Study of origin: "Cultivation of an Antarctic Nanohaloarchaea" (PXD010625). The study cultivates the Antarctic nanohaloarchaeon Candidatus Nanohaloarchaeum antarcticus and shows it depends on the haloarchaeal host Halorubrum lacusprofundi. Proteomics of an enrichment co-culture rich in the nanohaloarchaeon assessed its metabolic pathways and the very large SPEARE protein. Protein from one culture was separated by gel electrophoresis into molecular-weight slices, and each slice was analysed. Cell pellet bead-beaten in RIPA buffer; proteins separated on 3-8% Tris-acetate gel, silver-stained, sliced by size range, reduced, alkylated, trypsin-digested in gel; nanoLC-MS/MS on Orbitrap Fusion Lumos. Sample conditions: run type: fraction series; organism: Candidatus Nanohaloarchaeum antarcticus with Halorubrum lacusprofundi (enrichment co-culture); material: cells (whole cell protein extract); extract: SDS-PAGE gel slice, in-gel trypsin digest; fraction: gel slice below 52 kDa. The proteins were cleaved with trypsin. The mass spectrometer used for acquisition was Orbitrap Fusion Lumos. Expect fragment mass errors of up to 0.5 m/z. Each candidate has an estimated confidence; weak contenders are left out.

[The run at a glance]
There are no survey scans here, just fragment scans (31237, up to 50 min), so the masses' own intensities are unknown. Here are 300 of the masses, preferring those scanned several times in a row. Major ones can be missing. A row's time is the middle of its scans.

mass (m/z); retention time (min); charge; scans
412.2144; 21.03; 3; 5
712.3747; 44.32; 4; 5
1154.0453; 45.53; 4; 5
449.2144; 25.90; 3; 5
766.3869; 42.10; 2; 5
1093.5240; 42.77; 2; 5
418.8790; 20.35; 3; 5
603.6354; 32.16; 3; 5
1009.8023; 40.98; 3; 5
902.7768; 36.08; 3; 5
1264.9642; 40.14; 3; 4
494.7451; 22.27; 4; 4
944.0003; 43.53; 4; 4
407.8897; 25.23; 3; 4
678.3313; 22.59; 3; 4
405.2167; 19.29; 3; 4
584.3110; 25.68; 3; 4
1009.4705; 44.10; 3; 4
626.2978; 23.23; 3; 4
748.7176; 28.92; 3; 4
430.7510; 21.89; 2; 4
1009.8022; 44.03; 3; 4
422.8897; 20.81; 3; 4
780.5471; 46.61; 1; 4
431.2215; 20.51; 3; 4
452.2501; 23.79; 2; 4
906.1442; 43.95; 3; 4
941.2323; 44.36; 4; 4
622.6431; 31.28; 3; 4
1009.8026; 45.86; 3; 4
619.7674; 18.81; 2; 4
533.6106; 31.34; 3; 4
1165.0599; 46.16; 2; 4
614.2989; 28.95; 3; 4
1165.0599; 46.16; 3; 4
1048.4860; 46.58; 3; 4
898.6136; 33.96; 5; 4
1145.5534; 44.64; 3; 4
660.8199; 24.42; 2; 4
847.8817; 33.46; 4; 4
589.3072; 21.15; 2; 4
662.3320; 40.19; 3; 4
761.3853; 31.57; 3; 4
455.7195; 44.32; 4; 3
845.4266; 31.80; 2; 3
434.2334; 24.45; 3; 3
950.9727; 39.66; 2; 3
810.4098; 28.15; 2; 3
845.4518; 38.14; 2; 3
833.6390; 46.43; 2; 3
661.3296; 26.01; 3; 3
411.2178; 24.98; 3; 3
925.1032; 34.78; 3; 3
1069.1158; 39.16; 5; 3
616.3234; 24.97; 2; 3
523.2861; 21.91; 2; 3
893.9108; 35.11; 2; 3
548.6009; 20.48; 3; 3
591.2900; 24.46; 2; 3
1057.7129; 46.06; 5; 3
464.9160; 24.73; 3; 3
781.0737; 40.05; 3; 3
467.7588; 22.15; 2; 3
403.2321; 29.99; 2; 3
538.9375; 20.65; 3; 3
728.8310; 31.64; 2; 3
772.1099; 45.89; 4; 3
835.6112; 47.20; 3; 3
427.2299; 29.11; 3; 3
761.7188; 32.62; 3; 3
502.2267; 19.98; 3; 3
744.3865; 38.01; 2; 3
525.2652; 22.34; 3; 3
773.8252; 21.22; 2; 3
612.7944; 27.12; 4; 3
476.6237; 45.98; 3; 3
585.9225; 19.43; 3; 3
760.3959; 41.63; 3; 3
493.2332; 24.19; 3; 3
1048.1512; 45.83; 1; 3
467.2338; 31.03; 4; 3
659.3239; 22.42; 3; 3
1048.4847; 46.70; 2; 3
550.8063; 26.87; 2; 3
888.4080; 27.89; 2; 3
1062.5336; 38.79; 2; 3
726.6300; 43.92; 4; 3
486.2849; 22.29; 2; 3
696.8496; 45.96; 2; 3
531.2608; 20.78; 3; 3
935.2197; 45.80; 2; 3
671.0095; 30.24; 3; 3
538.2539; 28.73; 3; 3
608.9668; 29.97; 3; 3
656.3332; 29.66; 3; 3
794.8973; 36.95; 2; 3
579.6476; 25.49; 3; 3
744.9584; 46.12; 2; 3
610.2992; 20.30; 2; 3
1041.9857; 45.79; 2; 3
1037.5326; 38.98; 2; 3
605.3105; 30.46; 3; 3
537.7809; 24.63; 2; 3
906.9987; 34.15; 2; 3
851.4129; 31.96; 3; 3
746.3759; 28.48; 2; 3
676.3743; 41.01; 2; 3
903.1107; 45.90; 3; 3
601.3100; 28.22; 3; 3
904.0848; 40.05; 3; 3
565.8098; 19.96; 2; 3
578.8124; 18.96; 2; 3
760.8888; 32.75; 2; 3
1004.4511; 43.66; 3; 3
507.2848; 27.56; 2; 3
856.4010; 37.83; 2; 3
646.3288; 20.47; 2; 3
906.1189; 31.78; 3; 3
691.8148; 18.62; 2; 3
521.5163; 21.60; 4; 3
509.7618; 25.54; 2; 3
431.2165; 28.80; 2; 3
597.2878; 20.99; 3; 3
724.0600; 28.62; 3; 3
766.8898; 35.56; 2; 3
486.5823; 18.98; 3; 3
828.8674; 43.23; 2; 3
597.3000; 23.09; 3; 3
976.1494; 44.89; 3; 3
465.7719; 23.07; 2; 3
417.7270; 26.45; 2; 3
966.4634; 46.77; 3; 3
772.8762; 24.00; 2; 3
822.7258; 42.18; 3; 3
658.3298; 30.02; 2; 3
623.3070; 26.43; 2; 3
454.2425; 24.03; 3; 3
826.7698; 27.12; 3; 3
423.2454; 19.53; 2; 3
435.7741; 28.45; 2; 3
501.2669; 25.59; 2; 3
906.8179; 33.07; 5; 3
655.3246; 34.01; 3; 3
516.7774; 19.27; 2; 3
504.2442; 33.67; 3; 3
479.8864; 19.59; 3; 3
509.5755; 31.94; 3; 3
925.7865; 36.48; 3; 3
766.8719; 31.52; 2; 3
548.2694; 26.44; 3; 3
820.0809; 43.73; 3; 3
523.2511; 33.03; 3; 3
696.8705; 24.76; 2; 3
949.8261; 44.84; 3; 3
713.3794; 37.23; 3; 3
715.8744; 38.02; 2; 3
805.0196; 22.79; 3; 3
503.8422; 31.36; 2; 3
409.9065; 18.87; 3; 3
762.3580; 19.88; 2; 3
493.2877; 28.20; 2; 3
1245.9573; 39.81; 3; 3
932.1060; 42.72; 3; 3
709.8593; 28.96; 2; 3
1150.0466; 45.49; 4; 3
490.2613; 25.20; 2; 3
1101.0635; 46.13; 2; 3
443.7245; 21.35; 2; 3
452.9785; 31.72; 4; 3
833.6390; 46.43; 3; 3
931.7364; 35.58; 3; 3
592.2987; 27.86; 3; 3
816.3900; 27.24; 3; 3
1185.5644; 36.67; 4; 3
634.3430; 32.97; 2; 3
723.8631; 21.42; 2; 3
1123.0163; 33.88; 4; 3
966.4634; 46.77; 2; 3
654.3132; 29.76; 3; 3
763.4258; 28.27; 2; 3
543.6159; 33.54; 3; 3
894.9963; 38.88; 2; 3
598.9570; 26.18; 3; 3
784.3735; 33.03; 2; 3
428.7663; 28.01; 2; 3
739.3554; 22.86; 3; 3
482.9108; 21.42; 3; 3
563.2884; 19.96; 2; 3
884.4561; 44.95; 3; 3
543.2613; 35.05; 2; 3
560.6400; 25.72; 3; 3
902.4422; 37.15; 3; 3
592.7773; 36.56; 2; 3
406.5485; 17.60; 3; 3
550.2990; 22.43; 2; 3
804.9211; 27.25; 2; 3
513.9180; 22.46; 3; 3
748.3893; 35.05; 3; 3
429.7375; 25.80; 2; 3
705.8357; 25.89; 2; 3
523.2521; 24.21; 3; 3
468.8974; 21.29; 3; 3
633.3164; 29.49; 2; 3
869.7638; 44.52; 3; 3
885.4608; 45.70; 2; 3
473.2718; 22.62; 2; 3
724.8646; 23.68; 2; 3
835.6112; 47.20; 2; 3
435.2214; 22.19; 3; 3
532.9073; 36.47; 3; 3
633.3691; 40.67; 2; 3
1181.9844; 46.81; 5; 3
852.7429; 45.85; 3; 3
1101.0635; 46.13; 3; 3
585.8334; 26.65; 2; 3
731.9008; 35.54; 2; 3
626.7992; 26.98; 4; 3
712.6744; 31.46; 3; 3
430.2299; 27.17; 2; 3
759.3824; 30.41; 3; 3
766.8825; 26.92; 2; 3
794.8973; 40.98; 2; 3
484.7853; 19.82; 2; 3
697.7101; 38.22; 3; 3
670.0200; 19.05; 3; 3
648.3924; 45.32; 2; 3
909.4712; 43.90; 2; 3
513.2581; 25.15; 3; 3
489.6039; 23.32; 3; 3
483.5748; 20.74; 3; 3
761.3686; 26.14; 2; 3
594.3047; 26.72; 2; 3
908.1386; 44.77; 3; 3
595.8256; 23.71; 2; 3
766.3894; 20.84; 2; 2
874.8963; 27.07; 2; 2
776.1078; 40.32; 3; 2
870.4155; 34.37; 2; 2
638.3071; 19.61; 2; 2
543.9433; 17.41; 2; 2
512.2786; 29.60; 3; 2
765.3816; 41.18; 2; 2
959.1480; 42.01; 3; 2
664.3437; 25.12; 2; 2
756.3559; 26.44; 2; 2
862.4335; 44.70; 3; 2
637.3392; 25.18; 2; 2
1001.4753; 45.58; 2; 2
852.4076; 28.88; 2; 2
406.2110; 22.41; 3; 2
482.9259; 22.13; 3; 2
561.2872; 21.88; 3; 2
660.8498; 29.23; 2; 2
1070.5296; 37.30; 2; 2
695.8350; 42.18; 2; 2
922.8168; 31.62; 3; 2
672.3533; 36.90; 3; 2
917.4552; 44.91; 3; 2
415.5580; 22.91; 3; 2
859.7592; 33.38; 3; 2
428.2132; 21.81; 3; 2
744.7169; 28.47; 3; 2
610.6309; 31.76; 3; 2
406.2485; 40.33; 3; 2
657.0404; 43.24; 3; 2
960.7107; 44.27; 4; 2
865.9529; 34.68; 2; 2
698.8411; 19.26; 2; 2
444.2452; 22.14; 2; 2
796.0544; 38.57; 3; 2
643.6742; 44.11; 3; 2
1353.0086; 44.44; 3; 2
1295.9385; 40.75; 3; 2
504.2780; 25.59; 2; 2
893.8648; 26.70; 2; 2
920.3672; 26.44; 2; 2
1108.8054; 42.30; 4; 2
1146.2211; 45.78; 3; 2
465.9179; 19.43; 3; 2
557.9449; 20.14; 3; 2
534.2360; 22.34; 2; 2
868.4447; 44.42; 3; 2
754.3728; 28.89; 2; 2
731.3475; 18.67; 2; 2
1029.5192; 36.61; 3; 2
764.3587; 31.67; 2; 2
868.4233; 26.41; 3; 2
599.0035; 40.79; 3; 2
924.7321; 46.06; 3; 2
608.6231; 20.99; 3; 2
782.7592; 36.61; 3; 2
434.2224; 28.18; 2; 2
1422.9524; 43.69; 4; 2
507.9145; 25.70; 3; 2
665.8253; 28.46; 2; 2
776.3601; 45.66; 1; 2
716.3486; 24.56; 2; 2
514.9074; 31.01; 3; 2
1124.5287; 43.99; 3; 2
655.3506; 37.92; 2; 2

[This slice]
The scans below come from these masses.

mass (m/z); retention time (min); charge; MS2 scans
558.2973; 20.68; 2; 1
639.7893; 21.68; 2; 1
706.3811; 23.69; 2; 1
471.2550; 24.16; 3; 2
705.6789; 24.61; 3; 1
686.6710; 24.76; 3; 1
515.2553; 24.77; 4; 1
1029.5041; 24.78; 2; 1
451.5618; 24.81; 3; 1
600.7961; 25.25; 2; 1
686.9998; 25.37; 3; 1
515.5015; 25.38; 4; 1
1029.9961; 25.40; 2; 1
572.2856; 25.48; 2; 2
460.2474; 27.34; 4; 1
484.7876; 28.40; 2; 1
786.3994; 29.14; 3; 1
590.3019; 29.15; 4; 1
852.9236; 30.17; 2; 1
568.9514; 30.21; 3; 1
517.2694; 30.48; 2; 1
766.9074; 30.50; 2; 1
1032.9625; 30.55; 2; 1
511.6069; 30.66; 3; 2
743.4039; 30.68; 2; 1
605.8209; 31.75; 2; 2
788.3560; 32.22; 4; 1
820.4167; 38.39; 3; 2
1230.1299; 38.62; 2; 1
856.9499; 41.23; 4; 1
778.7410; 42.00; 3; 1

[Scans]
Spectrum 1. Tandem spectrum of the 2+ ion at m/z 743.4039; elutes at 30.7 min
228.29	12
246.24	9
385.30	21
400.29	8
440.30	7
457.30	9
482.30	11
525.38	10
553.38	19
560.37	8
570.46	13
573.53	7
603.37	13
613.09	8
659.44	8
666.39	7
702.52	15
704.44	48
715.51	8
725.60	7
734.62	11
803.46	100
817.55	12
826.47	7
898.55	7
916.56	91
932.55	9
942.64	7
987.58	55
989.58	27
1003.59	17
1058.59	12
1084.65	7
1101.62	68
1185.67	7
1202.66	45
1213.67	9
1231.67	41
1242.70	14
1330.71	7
Peak identities: 246.24 y2 +AR; 603.37 y5 +NQD; 704.44 y6 +T; 803.46 y7 +V; 916.56 y8 +I; 987.58 y9 +A; 1101.62 y10 +N; 1202.66 y11 +T; 385.30 b4; 570.46 b6 +NA; 228.29 y2-H2O; 898.55 y8-H2O; 1084.65 y10-NH3; 1185.67 y11-NH3; 482.30 b5-NH3; 553.38 b6-NH3; 666.39 b7-NH3; 734.62 parent-H2O++
Candidate peptides:
  LGITNAIVTNQDAR, probability 0.99

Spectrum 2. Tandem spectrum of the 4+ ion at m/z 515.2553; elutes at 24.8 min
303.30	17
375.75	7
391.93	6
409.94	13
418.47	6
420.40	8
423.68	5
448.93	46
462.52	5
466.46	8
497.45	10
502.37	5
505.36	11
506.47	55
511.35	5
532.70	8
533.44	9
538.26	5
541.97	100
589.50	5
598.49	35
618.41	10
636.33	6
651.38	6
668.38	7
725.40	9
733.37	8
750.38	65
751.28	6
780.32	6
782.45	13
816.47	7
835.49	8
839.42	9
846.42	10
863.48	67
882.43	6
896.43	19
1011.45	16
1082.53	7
Peak identities: 303.30 y2 +KR; 505.36 y4 +SD; 668.38 y5 +Y; 725.40 y6 +G; 782.45 y7 +G; 391.93 y7++; 839.42 y8 +G; 420.40 y8++; 896.43 y9 +G; 448.93 y9++; 1011.45 y10 +D; 506.47 y10++; 1082.53 y11 +A; 541.97 y11++; 598.49 y12++ +I; 636.33 b6; 750.38 b7 +N; 375.75 b7++; 863.48 b8 +I; 651.38 y5-NH3; 497.45 y10-H2O++; 589.50 y12-H2O++; 618.41 b6-H2O; 733.37 b7-NH3; 835.49 a8; 751.28 b7 isotope
Candidate peptides:
  LVHDNGNIIADGGGGYSDKR, probability 0.99

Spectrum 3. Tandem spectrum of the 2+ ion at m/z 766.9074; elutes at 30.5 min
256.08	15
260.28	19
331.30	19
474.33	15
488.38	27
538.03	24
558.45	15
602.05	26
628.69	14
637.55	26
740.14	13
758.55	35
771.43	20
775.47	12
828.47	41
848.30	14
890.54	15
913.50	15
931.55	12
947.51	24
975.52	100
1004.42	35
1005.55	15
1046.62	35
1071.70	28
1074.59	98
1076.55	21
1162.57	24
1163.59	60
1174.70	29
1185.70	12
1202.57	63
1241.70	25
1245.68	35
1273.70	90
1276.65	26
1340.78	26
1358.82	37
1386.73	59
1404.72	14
Peak identities: 260.28 y2 +LK; 331.30 y3 +A; 558.45 y5 +VQ; 771.43 b7; 828.47 b8 +G; 975.52 b9 +F; 488.38 b9++; 1074.59 b10 +V; 538.03 b10++; 1202.57 b11 +Q; 602.05 b11++; 1273.70 b12 +A; 637.55 b12++; 1386.73 b13 +L; 931.55 y9-NH3; 1185.70 b11-NH3; 947.51 a9; 1245.68 a12 or y12-H2O
Candidate peptides:
  RLGEEGEGFVQALK, probability 0.99

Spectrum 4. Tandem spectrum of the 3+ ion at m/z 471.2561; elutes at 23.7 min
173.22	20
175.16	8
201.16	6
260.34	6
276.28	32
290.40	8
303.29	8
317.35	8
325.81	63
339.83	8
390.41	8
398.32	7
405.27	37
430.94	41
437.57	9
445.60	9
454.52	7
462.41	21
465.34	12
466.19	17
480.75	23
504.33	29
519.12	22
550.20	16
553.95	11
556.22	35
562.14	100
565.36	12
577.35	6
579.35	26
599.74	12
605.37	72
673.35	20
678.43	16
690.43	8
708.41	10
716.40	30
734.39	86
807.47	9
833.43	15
Peak identities: 175.16 y1 +R; 405.27 y3 +TE; 504.33 y4 +V; 605.37 y5 +T; 303.29 y5++; 734.39 y6 +E; 833.43 y7 +V; 466.19 b4; 579.35 b5 +I; 290.40 b5++; 678.43 b6 +V; 339.83 b6++; 807.47 b7 +E; 716.40 y6-H2O
Candidate peptides:
  HKAEIVETVTER, probability 0.99

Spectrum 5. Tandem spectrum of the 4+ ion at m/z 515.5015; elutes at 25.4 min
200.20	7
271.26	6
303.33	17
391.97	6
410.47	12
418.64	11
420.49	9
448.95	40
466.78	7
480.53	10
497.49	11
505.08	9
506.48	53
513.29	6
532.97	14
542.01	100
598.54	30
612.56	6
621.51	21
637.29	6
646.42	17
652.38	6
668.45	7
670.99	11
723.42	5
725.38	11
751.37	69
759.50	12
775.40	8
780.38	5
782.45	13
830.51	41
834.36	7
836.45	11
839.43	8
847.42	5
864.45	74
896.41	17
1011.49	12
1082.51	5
Relative to scan 2, the neutral mass is about 0.98 Da heavier. Shared peaks include scan 2's y8++, y9, y9++, y10, y10++, y11, y11++ and y12++.
Peak identities: 303.33 y2 +KR; 668.45 y5 +YSD; 725.38 y6 +G; 782.45 y7 +G; 391.97 y7++; 839.43 y8 +G; 420.49 y8++; 896.41 y9 +G; 448.95 y9++; 1011.49 y10 +D; 506.48 y10++; 1082.51 y11 +A; 542.01 y11++; 598.54 y12++ +I; 637.29 b6; 751.37 b7 +N; 864.45 b8 +I; 497.49 y10-H2O++; 847.42 b8-NH3; 723.42 a7; 836.45 a8
Candidate peptides:
  LVHDN[+0.9840]GNIIADGGGGYSDKR, probability 0.85
  LVHDNGN[+0.9840]IIADGGGGYSDKR, probability 0.05
The doubt is over which residue is modified.

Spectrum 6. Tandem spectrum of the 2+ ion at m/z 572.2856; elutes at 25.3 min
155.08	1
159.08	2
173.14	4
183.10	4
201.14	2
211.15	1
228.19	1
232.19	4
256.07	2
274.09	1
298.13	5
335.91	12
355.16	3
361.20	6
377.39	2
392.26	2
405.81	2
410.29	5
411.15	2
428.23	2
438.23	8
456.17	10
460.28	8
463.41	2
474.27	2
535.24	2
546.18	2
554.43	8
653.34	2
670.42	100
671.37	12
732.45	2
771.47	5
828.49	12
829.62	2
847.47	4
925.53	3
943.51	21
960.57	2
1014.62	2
Peak identities: 232.19 y2 +GR; 361.20 y3 +E; 460.28 y4 +V; 670.42 y6 +PL; 335.91 y6++; 771.47 y7 +T; 828.49 y8 +G; 943.51 y9 +D; 201.14 b2 +EA; 474.27 b5 +DGT; 653.34 y6-NH3; 405.81 y8-H2O++; 925.53 y9-H2O; 183.10 b2-H2O; 298.13 b3-H2O; 355.16 b4-H2O; 456.17 b5-H2O; 173.14 a2; 671.37 y6 isotope; 829.62 y8 isotope
Candidate peptides:
  EADGTPLVEGR, probability 0.99

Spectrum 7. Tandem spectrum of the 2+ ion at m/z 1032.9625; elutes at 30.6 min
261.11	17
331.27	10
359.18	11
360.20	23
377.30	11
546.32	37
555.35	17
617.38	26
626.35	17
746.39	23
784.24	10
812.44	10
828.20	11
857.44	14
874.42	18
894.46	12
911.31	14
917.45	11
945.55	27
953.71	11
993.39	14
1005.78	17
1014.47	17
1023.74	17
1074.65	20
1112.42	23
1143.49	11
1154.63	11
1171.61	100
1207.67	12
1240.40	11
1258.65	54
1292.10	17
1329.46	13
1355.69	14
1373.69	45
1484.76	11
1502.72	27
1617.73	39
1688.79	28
Peak identities: 261.11 y2 +NK; 360.20 y3 +V; 546.32 y4 +W; 617.38 y5 +A; 746.39 y6 +E; 874.42 y7 +Q; 945.55 y8 +A; 1074.65 y9 +E; 1171.61 y10 +P; 1258.65 y11 +S; 1373.69 y12 +D; 1502.72 y13 +E; 1617.73 y14 +D; 1688.79 y15 +A; 377.30 b4; 894.46 b9; 857.44 y7-NH3; 1154.63 y10-NH3; 1355.69 y12-H2O; 1484.76 y13-H2O; 359.18 b4-H2O
Candidate peptides:
  AASFADEDSPEAQEAWVNK, probability 0.99

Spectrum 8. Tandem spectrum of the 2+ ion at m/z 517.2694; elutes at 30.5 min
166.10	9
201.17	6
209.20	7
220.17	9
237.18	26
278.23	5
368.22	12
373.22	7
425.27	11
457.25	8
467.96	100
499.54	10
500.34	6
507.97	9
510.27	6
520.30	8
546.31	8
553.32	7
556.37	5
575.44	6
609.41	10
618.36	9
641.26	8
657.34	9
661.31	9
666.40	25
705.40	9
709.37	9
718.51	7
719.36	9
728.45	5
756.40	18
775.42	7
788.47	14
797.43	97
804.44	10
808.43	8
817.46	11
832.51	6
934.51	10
Peak identities: 278.23 y2 +MK; 425.27 y3 +F; 553.32 y4 +Q; 666.40 y5 +L; 797.43 y6 +M; 934.51 y7 +H; 467.96 y7++; 237.18 b2 +VH; 368.22 b3 +M; 609.41 b5 +LQ; 756.40 b6 +F; 220.17 b2-NH3; 209.20 a2; 728.45 a6
Candidate peptides:
  VHMLQFMK, probability 0.99

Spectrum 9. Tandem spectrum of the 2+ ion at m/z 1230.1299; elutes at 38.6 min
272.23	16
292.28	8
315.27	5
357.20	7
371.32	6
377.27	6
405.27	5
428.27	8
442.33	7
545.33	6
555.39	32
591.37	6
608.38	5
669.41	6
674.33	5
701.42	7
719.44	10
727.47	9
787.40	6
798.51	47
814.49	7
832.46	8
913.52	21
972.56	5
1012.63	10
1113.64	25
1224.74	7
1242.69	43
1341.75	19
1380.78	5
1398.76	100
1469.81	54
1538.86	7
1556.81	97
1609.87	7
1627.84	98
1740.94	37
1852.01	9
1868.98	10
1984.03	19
Peak identities: 272.23 y2 +PR; 371.32 y3 +V; 442.33 y4 +A; 555.39 y5 +L; 727.47 y7 +GD; 798.51 y8 +A; 913.52 y9 +D; 1012.63 y10 +V; 1113.64 y11 +T; 1242.69 y12 +E; 1341.75 y13 +V; 1398.76 y14 +G; 1469.81 y15 +A; 1556.81 y16 +S; 1627.84 y17 +A; 1740.94 y18 +L; 1868.98 y19 +Q; 1984.03 y20 +D; 292.28 b3 +YAG; 405.27 b4 +L; 591.37 b6 +AD; 719.44 b7 +Q; 832.46 b8 +L; 1224.74 y12-H2O; 1380.78 y14-H2O; 1538.86 y16-H2O; 1609.87 y17-H2O; 1852.01 y19-NH3; 701.42 b7-H2O; 972.56 b10-H2O; 377.27 a4
Candidate peptides:
  YAGLADQLASAGVETVDAGDLAVPR, probability 0.99

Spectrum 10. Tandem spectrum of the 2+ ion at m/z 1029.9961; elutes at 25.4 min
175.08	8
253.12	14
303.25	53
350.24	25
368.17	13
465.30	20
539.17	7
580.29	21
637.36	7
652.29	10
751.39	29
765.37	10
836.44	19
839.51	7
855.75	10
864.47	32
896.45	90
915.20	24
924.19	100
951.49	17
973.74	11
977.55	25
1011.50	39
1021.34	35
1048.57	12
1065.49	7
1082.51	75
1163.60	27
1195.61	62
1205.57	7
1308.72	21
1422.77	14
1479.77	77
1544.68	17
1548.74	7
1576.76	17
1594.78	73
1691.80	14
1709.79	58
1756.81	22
The same neutral mass as scan 5, in a different charge state and at about the same time. Shared peaks include that scan's b6, b7, b8, y2, y8, y9, y10 and y11.
Peak identities: 175.08 y1 +R; 303.25 y2 +K; 839.51 y8; 896.45 y9 +G; 1011.50 y10 +D; 1082.51 y11 +A; 1195.61 y12 +I; 1308.72 y13 +I; 1422.77 y14 +N; 1479.77 y15 +G; 1594.78 y16 +N[+0.9840]; 1709.79 y17 +D; 855.75 y17++; 924.19 y18++ +H; 973.74 y19++ +V; 350.24 b3 +LVH; 465.30 b4 +D; 580.29 b5 +N[+0.9840]; 637.36 b6 +G; 751.39 b7 +N; 864.47 b8 +I; 977.55 b9 +I; 1048.57 b10 +A; 1163.60 b11 +D; 1756.81 b18; 765.37 y7-NH3; 1065.49 y11-NH3; 1576.76 y16-H2O; 1691.80 y17-H2O; 915.20 y18-H2O++; 836.44 a8; 1021.34 parent-H2O++
Candidate peptides:
  LVHDN[+0.9840]GNIIADGGGGYSDKR, probability 0.99

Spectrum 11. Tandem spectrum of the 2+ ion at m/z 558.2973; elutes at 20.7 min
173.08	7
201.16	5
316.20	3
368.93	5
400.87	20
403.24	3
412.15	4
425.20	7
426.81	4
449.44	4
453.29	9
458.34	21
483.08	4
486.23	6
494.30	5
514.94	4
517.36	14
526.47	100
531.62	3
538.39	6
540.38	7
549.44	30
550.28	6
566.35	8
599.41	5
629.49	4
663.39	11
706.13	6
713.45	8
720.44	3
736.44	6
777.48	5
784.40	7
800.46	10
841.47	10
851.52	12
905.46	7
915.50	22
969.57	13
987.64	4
Peak identities: 663.39 y6; 800.46 y7 +H; 400.87 y7++; 915.50 y8 +D; 458.34 y8++; 514.94 y9++ +L; 201.16 b2 +SL; 316.20 b3 +D; 453.29 b4 +H; 566.35 b5 +L; 784.40 b7 +MS; 841.47 b8 +G; 969.57 b9 +K; 173.08 a2; 425.20 a4; 538.39 a5; 549.44 parent-H2O++
Candidate peptides:
  SLDHLMSGKK, probability 0.99

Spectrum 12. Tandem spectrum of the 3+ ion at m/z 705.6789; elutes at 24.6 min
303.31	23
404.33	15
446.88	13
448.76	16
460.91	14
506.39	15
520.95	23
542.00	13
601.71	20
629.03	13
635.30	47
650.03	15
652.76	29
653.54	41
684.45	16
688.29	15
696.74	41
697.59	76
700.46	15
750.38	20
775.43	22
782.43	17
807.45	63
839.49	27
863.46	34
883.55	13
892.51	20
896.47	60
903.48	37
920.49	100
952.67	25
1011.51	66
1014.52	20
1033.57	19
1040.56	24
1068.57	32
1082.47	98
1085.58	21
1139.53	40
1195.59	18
Peak identities: no assignments
Candidate peptides: unidentified

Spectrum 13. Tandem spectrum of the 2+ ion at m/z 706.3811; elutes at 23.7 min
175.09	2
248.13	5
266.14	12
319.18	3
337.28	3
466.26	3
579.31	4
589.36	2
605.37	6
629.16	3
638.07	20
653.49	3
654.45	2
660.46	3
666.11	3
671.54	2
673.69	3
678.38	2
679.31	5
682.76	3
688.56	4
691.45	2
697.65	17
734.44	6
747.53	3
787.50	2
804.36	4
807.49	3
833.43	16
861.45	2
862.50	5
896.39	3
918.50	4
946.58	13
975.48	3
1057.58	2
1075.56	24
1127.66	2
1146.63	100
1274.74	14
Same neutral mass as scan 4, at another charge and at about the same time. Recurring here: that scan's b4, b5, b6, b7, y1, y5, y6 and y7.
Peak identities: 175.09 y1 +R; 605.37 y5; 734.44 y6 +E; 833.43 y7 +V; 946.58 y8 +I; 1075.56 y9 +E; 1146.63 y10 +A; 1274.74 y11 +K; 638.07 y11++; 266.14 b2 +HK; 337.28 b3 +A; 466.26 b4 +E; 579.31 b5 +I; 678.38 b6 +V; 807.49 b7 +E; 1057.58 y9-H2O; 248.13 b2-H2O; 319.18 b3-H2O; 660.46 b6-H2O; 697.65 parent-H2O++
Candidate peptides:
  HKAEIVETVTER, probability 0.99

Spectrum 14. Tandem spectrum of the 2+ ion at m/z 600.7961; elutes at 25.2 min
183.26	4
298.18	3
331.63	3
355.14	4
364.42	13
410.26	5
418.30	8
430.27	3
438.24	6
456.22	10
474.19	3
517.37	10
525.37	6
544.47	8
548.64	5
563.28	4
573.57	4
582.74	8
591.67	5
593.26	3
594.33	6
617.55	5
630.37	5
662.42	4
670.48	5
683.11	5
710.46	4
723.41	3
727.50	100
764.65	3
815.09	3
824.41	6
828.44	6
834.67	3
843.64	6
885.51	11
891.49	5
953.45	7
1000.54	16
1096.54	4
Compared with scan 6, this peptide measures about 57.02 Da heavier. The peaks in common include scan 6's b5. Moved by the same mass, divided by the ion's charge: scan 6's y3 to 418.30, y4 to 517.37, y6 to 727.50, y6++ to 364.42, y7 to 828.44.
Peak identities: 418.30 y3 +E[+57.0215]GR; 517.37 y4 +V; 630.37 y5 +L; 727.50 y6 +P; 364.42 y6++; 828.44 y7 +T; 885.51 y8 +G; 1000.54 y9 +D; 474.19 b5; 710.46 y6-NH3; 298.18 b3-H2O; 355.14 b4-H2O; 456.22 b5-H2O
Candidate peptides:
  EADGTPLVE[+57.0215]GR, probability 0.75
  another sequence or form, probability 0.25

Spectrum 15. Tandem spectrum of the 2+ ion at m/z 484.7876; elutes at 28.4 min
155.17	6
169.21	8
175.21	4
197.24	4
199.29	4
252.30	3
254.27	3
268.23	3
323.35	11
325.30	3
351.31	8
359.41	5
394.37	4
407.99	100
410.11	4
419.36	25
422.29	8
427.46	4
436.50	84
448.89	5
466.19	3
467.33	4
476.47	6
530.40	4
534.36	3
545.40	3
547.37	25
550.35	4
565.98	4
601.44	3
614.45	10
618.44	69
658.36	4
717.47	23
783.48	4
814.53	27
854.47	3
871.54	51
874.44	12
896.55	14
Peak identities: 175.21 y1 +R; 419.36 y3 +PF; 547.37 y4 +K; 618.44 y5 +A; 717.47 y6 +V; 359.41 y6++; 814.53 y7 +P; 407.99 y7++; 871.54 y8 +G; 436.50 y8++; 155.17 b2 +PG; 252.30 b3 +P; 351.31 b4 +V; 422.29 b5 +A; 550.35 b6 +K; 530.40 y4-NH3; 601.44 y5-NH3; 854.47 y8-NH3; 394.37 a5
Candidate peptides:
  PGPVAKPFR, probability 0.99

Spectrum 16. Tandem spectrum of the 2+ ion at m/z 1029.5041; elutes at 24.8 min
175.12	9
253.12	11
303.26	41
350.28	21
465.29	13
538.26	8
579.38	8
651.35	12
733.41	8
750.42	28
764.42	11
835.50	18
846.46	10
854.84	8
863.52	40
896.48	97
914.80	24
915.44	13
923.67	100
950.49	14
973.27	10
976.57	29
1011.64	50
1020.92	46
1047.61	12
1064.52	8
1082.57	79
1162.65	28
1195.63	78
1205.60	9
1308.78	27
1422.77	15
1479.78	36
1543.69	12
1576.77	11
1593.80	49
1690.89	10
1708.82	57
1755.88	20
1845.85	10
The same neutral mass as scan 2, in a different charge state and at about the same time. Shared peaks include that scan's b7, b8, y2, y9, y10 and y11.
Peak identities: 175.12 y1 +R; 303.26 y2 +K; 896.48 y9; 1011.64 y10 +D; 1082.57 y11 +A; 1195.63 y12 +I; 1308.78 y13 +I; 1422.77 y14 +N; 1479.78 y15 +G; 1593.80 y16 +N; 1708.82 y17 +D; 854.84 y17++; 1845.85 y18 +H; 923.67 y18++; 973.27 y19++ +V; 350.28 b3 +LVH; 465.29 b4 +D; 579.38 b5 +N; 750.42 b7 +GN; 863.52 b8 +I; 976.57 b9 +I; 1047.61 b10 +A; 1162.65 b11 +D; 1755.88 b18; 651.35 y5-NH3; 764.42 y7-H2O; 1064.52 y11-H2O; 1576.77 y16-NH3; 1690.89 y17-H2O; 733.41 b7-NH3; 846.46 b8-NH3; 835.50 a8; 1020.92 parent-H2O++
Candidate peptides:
  LVHDNGNIIADGGGGYSDKR, probability 0.99

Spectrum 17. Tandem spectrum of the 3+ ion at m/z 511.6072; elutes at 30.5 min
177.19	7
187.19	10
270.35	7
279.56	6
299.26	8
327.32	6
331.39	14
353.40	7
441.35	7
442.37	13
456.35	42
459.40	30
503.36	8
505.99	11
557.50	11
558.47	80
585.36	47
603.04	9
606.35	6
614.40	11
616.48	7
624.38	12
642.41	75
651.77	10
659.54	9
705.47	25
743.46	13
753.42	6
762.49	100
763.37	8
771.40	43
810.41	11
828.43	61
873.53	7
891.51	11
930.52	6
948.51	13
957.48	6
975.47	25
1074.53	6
The same neutral mass as scan 3, at another charge and at about the same time. Shared peaks include that scan's b7, b8, b9, b10, y3 and y5.
Peak identities: 331.39 y3 +ALK; 459.40 y4 +Q; 558.47 y5 +V; 705.47 y6 +F; 353.40 y6++; 762.49 y7 +G; 891.51 y8 +E; 948.51 y9 +G; 270.35 b2 +RL; 327.32 b3 +G; 456.35 b4 +E; 585.36 b5 +E; 642.41 b6 +G; 771.40 b7 +E; 828.43 b8 +G; 975.47 b9 +F; 1074.53 b10 +V; 441.35 y4-H2O; 442.37 y4-NH3; 873.53 y8-H2O; 930.52 y9-H2O; 624.38 b6-H2O; 753.42 b7-H2O; 810.41 b8-H2O; 957.48 b9-H2O; 299.26 a3; 614.40 a6; 743.46 a7; 505.99 parent-H2O+++; 763.37 y7 isotope
Candidate peptides:
  RLGEEGEGFVQALK, probability 0.99

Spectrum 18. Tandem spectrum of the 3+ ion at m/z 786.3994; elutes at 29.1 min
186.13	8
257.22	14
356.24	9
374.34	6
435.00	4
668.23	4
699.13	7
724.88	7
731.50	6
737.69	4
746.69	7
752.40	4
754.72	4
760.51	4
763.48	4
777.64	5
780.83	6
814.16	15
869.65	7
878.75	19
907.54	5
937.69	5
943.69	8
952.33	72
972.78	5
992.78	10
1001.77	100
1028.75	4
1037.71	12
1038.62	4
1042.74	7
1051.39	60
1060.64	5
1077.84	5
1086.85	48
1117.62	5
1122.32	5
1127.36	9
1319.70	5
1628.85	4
Peak identities: 374.34 y3 +AKR; 435.00 y7++; 699.13 y12++; 763.48 y13++ +E; 878.75 y15++ +ET; 952.33 y16++ +F; 1001.77 y17++ +V; 668.23 y17+++; 1051.39 y18++ +V; 1086.85 y19++ +A; 724.88 y19+++; 1122.32 y20++ +A; 186.13 b2 +NA; 257.22 b3 +A; 356.24 b4 +V; 1319.70 b12; 869.65 y15-H2O++; 1077.84 y19-H2O++; 814.16 y14++ or b15++; 992.78 b18++ or y17-H2O++
Candidate peptides:
  NAAVVFETESRDGIHLEDAKR, probability 0.99

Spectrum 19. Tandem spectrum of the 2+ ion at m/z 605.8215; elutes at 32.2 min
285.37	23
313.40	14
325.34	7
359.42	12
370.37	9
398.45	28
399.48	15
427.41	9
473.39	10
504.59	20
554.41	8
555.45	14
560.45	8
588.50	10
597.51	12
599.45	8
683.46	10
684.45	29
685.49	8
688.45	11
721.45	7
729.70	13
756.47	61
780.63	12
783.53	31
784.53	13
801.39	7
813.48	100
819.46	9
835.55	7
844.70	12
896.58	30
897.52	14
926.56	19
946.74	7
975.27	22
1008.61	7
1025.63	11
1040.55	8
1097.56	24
Peak identities: 359.42 y3 +PSR; 473.39 y4 +N; 756.47 y6 +PW; 813.48 y7 +G; 926.56 y8 +L; 1040.55 y9 +N; 1097.56 y10 +G; 285.37 b3 +IGN; 398.45 b4 +L; 721.45 b7-NH3; 835.55 b8-NH3; 370.37 a4; 1008.61 a10
Candidate peptides:
  IGNLGPWNPSR, probability 0.99

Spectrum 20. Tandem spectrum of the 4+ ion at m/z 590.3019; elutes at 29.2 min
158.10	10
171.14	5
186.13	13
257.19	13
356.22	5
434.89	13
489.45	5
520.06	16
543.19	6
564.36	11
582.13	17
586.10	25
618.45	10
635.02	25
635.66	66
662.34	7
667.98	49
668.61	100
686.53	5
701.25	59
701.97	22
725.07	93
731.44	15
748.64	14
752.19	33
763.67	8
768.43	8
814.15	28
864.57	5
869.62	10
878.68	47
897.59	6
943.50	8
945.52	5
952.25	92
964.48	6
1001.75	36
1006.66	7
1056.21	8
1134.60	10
Peak identities: 489.45 y4; 618.45 y5 +E; 434.89 y7++ +HL; 520.06 y9++ +GI; 763.67 y13++; 878.68 y15++ +ET; 952.25 y16++ +F; 635.02 y16+++; 1001.75 y17++ +V; 667.98 y17+++; 701.25 y18+++ +V; 725.07 y19+++ +A; 748.64 y20+++ +A; 186.13 b2 +NA; 257.19 b3 +A; 356.22 b4 +V; 964.48 y8-NH3; 869.62 y15-H2O++; 158.10 a2 or y1-NH3; 731.44 y6 or b7; 814.15 y14++ or b15++
Candidate peptides:
  NAAVVFETESRDGIHLEDAKR picked at isotope +1, probability 0.99

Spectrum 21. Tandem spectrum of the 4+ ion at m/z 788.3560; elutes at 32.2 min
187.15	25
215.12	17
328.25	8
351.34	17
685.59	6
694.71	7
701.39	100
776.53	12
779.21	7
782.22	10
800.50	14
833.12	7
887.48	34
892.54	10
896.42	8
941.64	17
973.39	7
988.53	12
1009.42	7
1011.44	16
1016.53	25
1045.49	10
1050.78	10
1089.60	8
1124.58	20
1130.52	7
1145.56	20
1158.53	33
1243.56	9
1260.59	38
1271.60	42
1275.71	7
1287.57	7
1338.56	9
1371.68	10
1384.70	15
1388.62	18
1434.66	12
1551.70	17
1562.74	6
Peak identities: no assignments
Candidate peptides: not identified

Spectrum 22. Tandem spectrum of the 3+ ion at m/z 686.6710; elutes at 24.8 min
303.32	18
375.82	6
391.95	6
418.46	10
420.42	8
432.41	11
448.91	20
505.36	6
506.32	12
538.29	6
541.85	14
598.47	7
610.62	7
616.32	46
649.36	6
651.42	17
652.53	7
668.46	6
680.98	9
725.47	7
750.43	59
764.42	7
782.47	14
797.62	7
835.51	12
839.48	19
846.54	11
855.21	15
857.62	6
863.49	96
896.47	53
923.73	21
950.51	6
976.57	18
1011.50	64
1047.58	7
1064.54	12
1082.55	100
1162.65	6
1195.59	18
The same neutral mass as scan 2, in a different charge state and at about the same time. Shared peaks include that scan's y8++, y9, y9++, y10, y10++, y11, y11++ and y12++.
Peak identities: 303.32 y2 +KR; 418.46 y3 +D; 505.36 y4 +S; 668.46 y5 +Y; 725.47 y6 +G; 782.47 y7 +G; 391.95 y7++; 839.48 y8 +G; 420.42 y8++; 896.47 y9 +G; 448.91 y9++; 1011.50 y10 +D; 506.32 y10++; 1082.55 y11 +A; 541.85 y11++; 1195.59 y12 +I; 598.47 y12++; 797.62 y16++; 855.21 y17++ +D; 923.73 y18++ +H; 616.32 y18+++; 649.36 y19+++ +V; 750.43 b7; 375.82 b7++; 863.49 b8 +I; 432.41 b8++; 976.57 b9 +I; 1047.58 b10 +A; 1162.65 b11 +D; 651.42 y5-NH3; 764.42 y7-H2O; 1064.54 y11-H2O; 835.51 a8; 680.98 parent-H2O+++; 652.53 y5-NH3 isotope
Candidate peptides:
  LVHDNGNIIADGGGGYSDKR, probability 0.99

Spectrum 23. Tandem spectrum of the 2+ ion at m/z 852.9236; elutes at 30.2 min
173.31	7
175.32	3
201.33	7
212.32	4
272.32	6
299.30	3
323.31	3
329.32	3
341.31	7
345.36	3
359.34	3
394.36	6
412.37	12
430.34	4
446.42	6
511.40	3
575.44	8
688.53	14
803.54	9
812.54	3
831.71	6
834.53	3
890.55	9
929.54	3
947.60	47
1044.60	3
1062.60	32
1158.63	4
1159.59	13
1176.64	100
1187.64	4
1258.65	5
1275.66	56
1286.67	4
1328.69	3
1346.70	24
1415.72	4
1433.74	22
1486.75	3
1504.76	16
Peak identities: 175.32 y1 +R; 345.36 y3 +AV; 446.42 y4 +T; 575.44 y5 +E; 688.53 y6 +I; 803.54 y7 +D; 890.55 y8 +S; 947.60 y9 +G; 1062.60 y10 +D; 1176.64 y11 +N; 1275.66 y12 +V; 1346.70 y13 +A; 1433.74 y14 +S; 1504.76 y15 +A; 201.33 b2 +SI; 272.32 b3 +A; 359.34 b4 +S; 430.34 b5 +A; 929.54 y9-H2O; 1044.60 y10-H2O; 1158.63 y11-H2O; 1159.59 y11-NH3; 1258.65 y12-NH3; 1328.69 y13-H2O; 1415.72 y14-H2O; 1486.75 y15-H2O; 341.31 b4-H2O; 412.37 b5-H2O; 511.40 b6-H2O; 173.31 a2
Candidate peptides:
  SIASAVNDGSDIETAVR, probability 0.99

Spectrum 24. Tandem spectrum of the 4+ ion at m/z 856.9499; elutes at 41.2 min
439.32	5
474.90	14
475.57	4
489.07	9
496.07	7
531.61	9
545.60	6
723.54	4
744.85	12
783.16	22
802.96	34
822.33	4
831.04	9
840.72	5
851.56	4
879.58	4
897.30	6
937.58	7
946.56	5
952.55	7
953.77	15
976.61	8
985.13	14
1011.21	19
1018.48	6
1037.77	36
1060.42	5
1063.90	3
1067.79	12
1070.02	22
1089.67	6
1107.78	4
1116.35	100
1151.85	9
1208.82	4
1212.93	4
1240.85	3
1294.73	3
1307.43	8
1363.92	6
Peak identities: 937.58 y8; 783.16 y14++; 840.72 y15++ +D; 897.30 y16++ +L; 953.77 y17++ +L; 1011.21 y18++ +D; 1067.79 y19++ +L; 1116.35 y20++ +P; 744.85 y20+++; 1151.85 y21++ +A; 879.58 b8; 851.56 a8
Candidate peptides:
  LPGVVQLD[+57.0215]MLAPLDLLDERGLGDATREQYGL, probability 0.10
  LPGVVQLDM[+57.0215]LAPLDLLDERGLGDATREQYGL, probability 0.10
  [+57.0215]-LPGVVQLDMLAPLDLLDERGLGDATREQYGL, probability 0.10
  another sequence or form, probability 0.70
The doubt is over which residue is modified.

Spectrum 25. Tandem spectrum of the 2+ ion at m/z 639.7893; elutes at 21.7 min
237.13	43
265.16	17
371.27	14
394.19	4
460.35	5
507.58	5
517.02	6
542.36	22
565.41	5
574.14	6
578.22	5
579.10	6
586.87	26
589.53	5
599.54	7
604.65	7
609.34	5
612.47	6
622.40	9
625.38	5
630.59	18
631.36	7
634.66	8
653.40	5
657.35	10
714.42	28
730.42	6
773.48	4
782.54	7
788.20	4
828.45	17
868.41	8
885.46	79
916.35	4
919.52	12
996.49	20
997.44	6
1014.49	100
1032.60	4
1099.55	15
Peak identities: 371.27 y3 +PVR; 542.36 y5 +GN; 657.35 y6 +D; 714.42 y7 +G; 828.45 y8 +N; 885.46 y9 +G; 1014.49 y10 +E; 589.53 y11++ +Y; 265.16 b2 +TY; 394.19 b3 +E; 565.41 b5 +GN; 622.40 b6 +G; 868.41 y9-NH3; 996.49 y10-H2O; 237.13 a2; 630.59 parent-H2O++
Candidate peptides:
  TYEGNGDGNPVR, probability 0.99

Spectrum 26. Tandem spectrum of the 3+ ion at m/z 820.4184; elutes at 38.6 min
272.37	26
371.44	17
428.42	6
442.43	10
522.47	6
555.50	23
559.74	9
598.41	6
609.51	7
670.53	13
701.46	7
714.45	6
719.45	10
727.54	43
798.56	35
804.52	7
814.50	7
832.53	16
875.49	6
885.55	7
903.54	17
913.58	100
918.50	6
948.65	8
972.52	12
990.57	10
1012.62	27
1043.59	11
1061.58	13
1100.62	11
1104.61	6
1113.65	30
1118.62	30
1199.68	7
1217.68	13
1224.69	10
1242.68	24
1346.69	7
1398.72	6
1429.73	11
Same neutral mass as scan 9, at another charge and at about the same time. Shared peaks include scan 9's y5, y7, y8, y9, y10, y11, y12 and y14.
Peak identities: 272.37 y2 +PR; 371.44 y3 +V; 442.43 y4 +A; 555.50 y5 +L; 670.53 y6 +D; 727.54 y7 +G; 798.56 y8 +A; 913.58 y9 +D; 1012.62 y10 +V; 1113.65 y11 +T; 1242.68 y12 +E; 1398.72 y14 +GV; 719.45 b7; 832.53 b8 +L; 903.54 b9 +A; 990.57 b10 +S; 1061.58 b11 +A; 1118.62 b12 +G; 559.74 b12++; 1217.68 b13 +V; 609.51 b13++; 1346.69 b14 +E; 1224.69 y12-H2O; 701.46 b7-H2O; 885.55 b9-H2O; 972.52 b10-H2O; 1043.59 b11-H2O; 1100.62 b12-H2O; 1199.68 b13-H2O; 1429.73 b15-H2O; 804.52 a8; 875.49 a9
Candidate peptides:
  YAGLADQLASAGVETVDAGDLAVPR, probability 0.99

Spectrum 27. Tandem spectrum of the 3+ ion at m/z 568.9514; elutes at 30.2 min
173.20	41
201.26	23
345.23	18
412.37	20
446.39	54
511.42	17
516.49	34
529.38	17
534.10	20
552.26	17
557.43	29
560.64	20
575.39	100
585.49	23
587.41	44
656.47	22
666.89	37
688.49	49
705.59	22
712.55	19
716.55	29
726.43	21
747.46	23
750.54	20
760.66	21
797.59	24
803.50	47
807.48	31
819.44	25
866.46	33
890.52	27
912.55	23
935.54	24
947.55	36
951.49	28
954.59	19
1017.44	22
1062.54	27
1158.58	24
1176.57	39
Same neutral mass as scan 23, at another charge and at about the same time. Recurring here: scan 23's y4, y5, y6, y7, y8, y9, y10 and y11.
Peak identities: 345.23 y3 +AVR; 446.39 y4 +T; 575.39 y5 +E; 688.49 y6 +I; 803.50 y7 +D; 890.52 y8 +S; 947.55 y9 +G; 1062.54 y10 +D; 1176.57 y11 +N; 201.26 b2 +SI; 529.38 b6; 1017.44 b11; 716.55 b15++; 1158.58 y11-H2O; 412.37 b5-H2O; 511.42 b6-H2O; 173.20 a2
Candidate peptides:
  SIASAVNDGSDIETAVR, probability 0.99

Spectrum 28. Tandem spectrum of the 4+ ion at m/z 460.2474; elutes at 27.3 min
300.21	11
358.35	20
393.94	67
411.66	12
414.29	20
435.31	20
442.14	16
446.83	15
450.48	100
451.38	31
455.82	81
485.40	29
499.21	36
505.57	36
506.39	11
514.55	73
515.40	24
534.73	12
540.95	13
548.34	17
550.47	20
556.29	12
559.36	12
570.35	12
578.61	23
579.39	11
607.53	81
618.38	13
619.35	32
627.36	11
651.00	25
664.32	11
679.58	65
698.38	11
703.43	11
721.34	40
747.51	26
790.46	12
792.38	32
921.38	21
Peak identities: 358.35 y6++; 393.94 y7++ +A; 450.48 y8++ +L; 514.55 y9++ +E; 550.47 y10++ +A; 607.53 y12++ +GG; 651.00 y13++ +S; 679.58 y14++ +G; 499.21 y15+++ +H; 556.29 y4-NH3; 627.36 y5-NH3; 698.38 y6-NH3; 664.32 b7-NH3; 721.34 b8-NH3; 455.82 parent-H2O++++
Candidate peptides:
  QTIHGSGGAELAAAIRER picked at isotope +1, probability 0.99

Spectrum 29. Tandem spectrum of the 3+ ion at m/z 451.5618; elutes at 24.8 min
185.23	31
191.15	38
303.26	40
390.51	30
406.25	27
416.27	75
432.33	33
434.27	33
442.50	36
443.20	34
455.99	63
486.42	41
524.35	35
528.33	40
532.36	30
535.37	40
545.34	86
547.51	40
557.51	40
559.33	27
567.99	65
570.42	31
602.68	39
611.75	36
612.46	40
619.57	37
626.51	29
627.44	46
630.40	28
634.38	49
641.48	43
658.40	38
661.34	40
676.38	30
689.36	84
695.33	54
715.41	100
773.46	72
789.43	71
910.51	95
Peak identities: 303.26 y3 +AGR; 416.27 y4 +L; 545.34 y5 +E; 658.40 y6 +I; 773.46 y7 +D; 910.51 y8 +H; 455.99 y8++; 524.35 y9++ +H; 567.99 y10++ +S; 641.48 y11++ +F; 443.20 b4; 695.33 b6 +HD; 191.15 a2
Candidate peptides:
  AFSHHDIELAGR, probability 0.99

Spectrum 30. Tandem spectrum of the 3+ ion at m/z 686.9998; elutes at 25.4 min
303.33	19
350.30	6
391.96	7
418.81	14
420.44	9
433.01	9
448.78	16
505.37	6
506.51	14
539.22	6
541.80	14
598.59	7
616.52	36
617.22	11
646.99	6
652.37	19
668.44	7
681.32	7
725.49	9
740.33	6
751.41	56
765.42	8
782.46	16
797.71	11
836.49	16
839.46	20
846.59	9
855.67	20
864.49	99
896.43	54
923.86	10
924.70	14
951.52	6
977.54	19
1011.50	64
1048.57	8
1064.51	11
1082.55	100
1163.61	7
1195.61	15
The same neutral mass as scan 10, in a different charge state and at about the same time. Shared peaks include scan 10's y2, y8, y9, y10, y11, y12, y17++ and y18++.
Peak identities: 303.33 y2 +KR; 505.37 y4 +SD; 668.44 y5 +Y; 725.49 y6 +G; 782.46 y7 +G; 391.96 y7++; 839.46 y8 +G; 420.44 y8++; 896.43 y9 +G; 448.78 y9++; 1011.50 y10 +D; 506.51 y10++; 1082.55 y11 +A; 541.80 y11++; 1195.61 y12 +I; 598.59 y12++; 740.33 y15++ +GNI; 855.67 y17++ +DN[+0.9840]; 923.86 y18++ +H; 616.52 y18+++; 350.30 b3 +LVH; 751.41 b7; 864.49 b8 +I; 433.01 b8++; 977.54 b9 +I; 1048.57 b10 +A; 1163.61 b11 +D; 765.42 y7-NH3; 1064.51 y11-H2O; 836.49 a8; 846.59 y17-H2O++ or b8-H2O; 681.32 parent-H2O+++
Candidate peptides:
  LVHDN[+0.9840]GNIIADGGGGYSDKR, probability 0.90
  LVHDNGN[+0.9840]IIADGGGGYSDKR, probability 0.05
The doubt is over which residue is modified.

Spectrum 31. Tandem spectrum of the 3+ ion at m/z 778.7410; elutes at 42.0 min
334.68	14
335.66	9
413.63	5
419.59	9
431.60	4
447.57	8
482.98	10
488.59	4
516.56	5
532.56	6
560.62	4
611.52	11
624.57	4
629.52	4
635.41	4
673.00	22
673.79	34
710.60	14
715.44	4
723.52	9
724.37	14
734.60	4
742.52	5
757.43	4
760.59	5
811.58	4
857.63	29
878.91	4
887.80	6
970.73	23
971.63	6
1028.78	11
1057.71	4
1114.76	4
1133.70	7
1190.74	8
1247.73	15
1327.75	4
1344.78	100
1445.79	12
Peak identities: 611.52 y5; 710.60 y6 +V; 857.63 y7 +F; 970.73 y8 +L; 1133.70 y9 +Y; 1190.74 y10 +G; 1247.73 y11 +G; 1344.78 y12 +P; 673.00 y12++; 1445.79 y13 +T; 723.52 y13++; 482.98 y13+++; 447.57 b4; 560.62 b5 +I; 1327.75 y12-NH3; 673.79 b13-H2O++; 971.63 y8 isotope
Candidate peptides:
  FADLIESLTPGGYLFVEGHLR, probability 0.99

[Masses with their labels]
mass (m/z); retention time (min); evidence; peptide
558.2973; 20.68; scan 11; SLDHLMSGKK
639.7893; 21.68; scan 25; TYEGNGDGNPVR
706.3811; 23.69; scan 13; HKAEIVETVTER
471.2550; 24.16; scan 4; HKAEIVETVTER
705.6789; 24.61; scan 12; unknown
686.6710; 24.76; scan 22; LVHDNGNIIADGGGGYSDKR
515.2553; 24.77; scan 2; LVHDNGNIIADGGGGYSDKR
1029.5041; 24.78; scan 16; LVHDNGNIIADGGGGYSDKR
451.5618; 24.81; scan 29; AFSHHDIELAGR
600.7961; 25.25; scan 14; EADGTPLVE[+57.0215]GR (uncertain)
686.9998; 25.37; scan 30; LVHDN[+0.9840]GNIIADGGGGYSDKR (site uncertain)
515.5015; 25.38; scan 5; LVHDN[+0.9840]GNIIADGGGGYSDKR (site uncertain)
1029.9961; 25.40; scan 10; LVHDN[+0.9840]GNIIADGGGGYSDKR
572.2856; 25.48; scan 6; EADGTPLVEGR
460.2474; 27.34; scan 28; QTIHGSGGAELAAAIRER picked at isotope +1
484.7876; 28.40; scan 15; PGPVAKPFR
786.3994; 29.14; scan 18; NAAVVFETESRDGIHLEDAKR
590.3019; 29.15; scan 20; NAAVVFETESRDGIHLEDAKR picked at isotope +1
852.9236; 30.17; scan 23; SIASAVNDGSDIETAVR
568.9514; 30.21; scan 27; SIASAVNDGSDIETAVR
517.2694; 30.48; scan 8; VHMLQFMK
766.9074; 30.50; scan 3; RLGEEGEGFVQALK
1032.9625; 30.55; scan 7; AASFADEDSPEAQEAWVNK
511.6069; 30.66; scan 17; RLGEEGEGFVQALK
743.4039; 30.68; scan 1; LGITNAIVTNQDAR
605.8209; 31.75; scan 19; IGNLGPWNPSR
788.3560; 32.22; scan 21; unknown
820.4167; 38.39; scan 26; YAGLADQLASAGVETVDAGDLAVPR
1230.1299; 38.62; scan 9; YAGLADQLASAGVETVDAGDLAVPR
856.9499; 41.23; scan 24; LPGVVQLD[+57.0215]MLAPLDLLDERGLGDATREQYGL (only a guess)
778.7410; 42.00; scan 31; FADLIESLTPGGYLFVEGHLR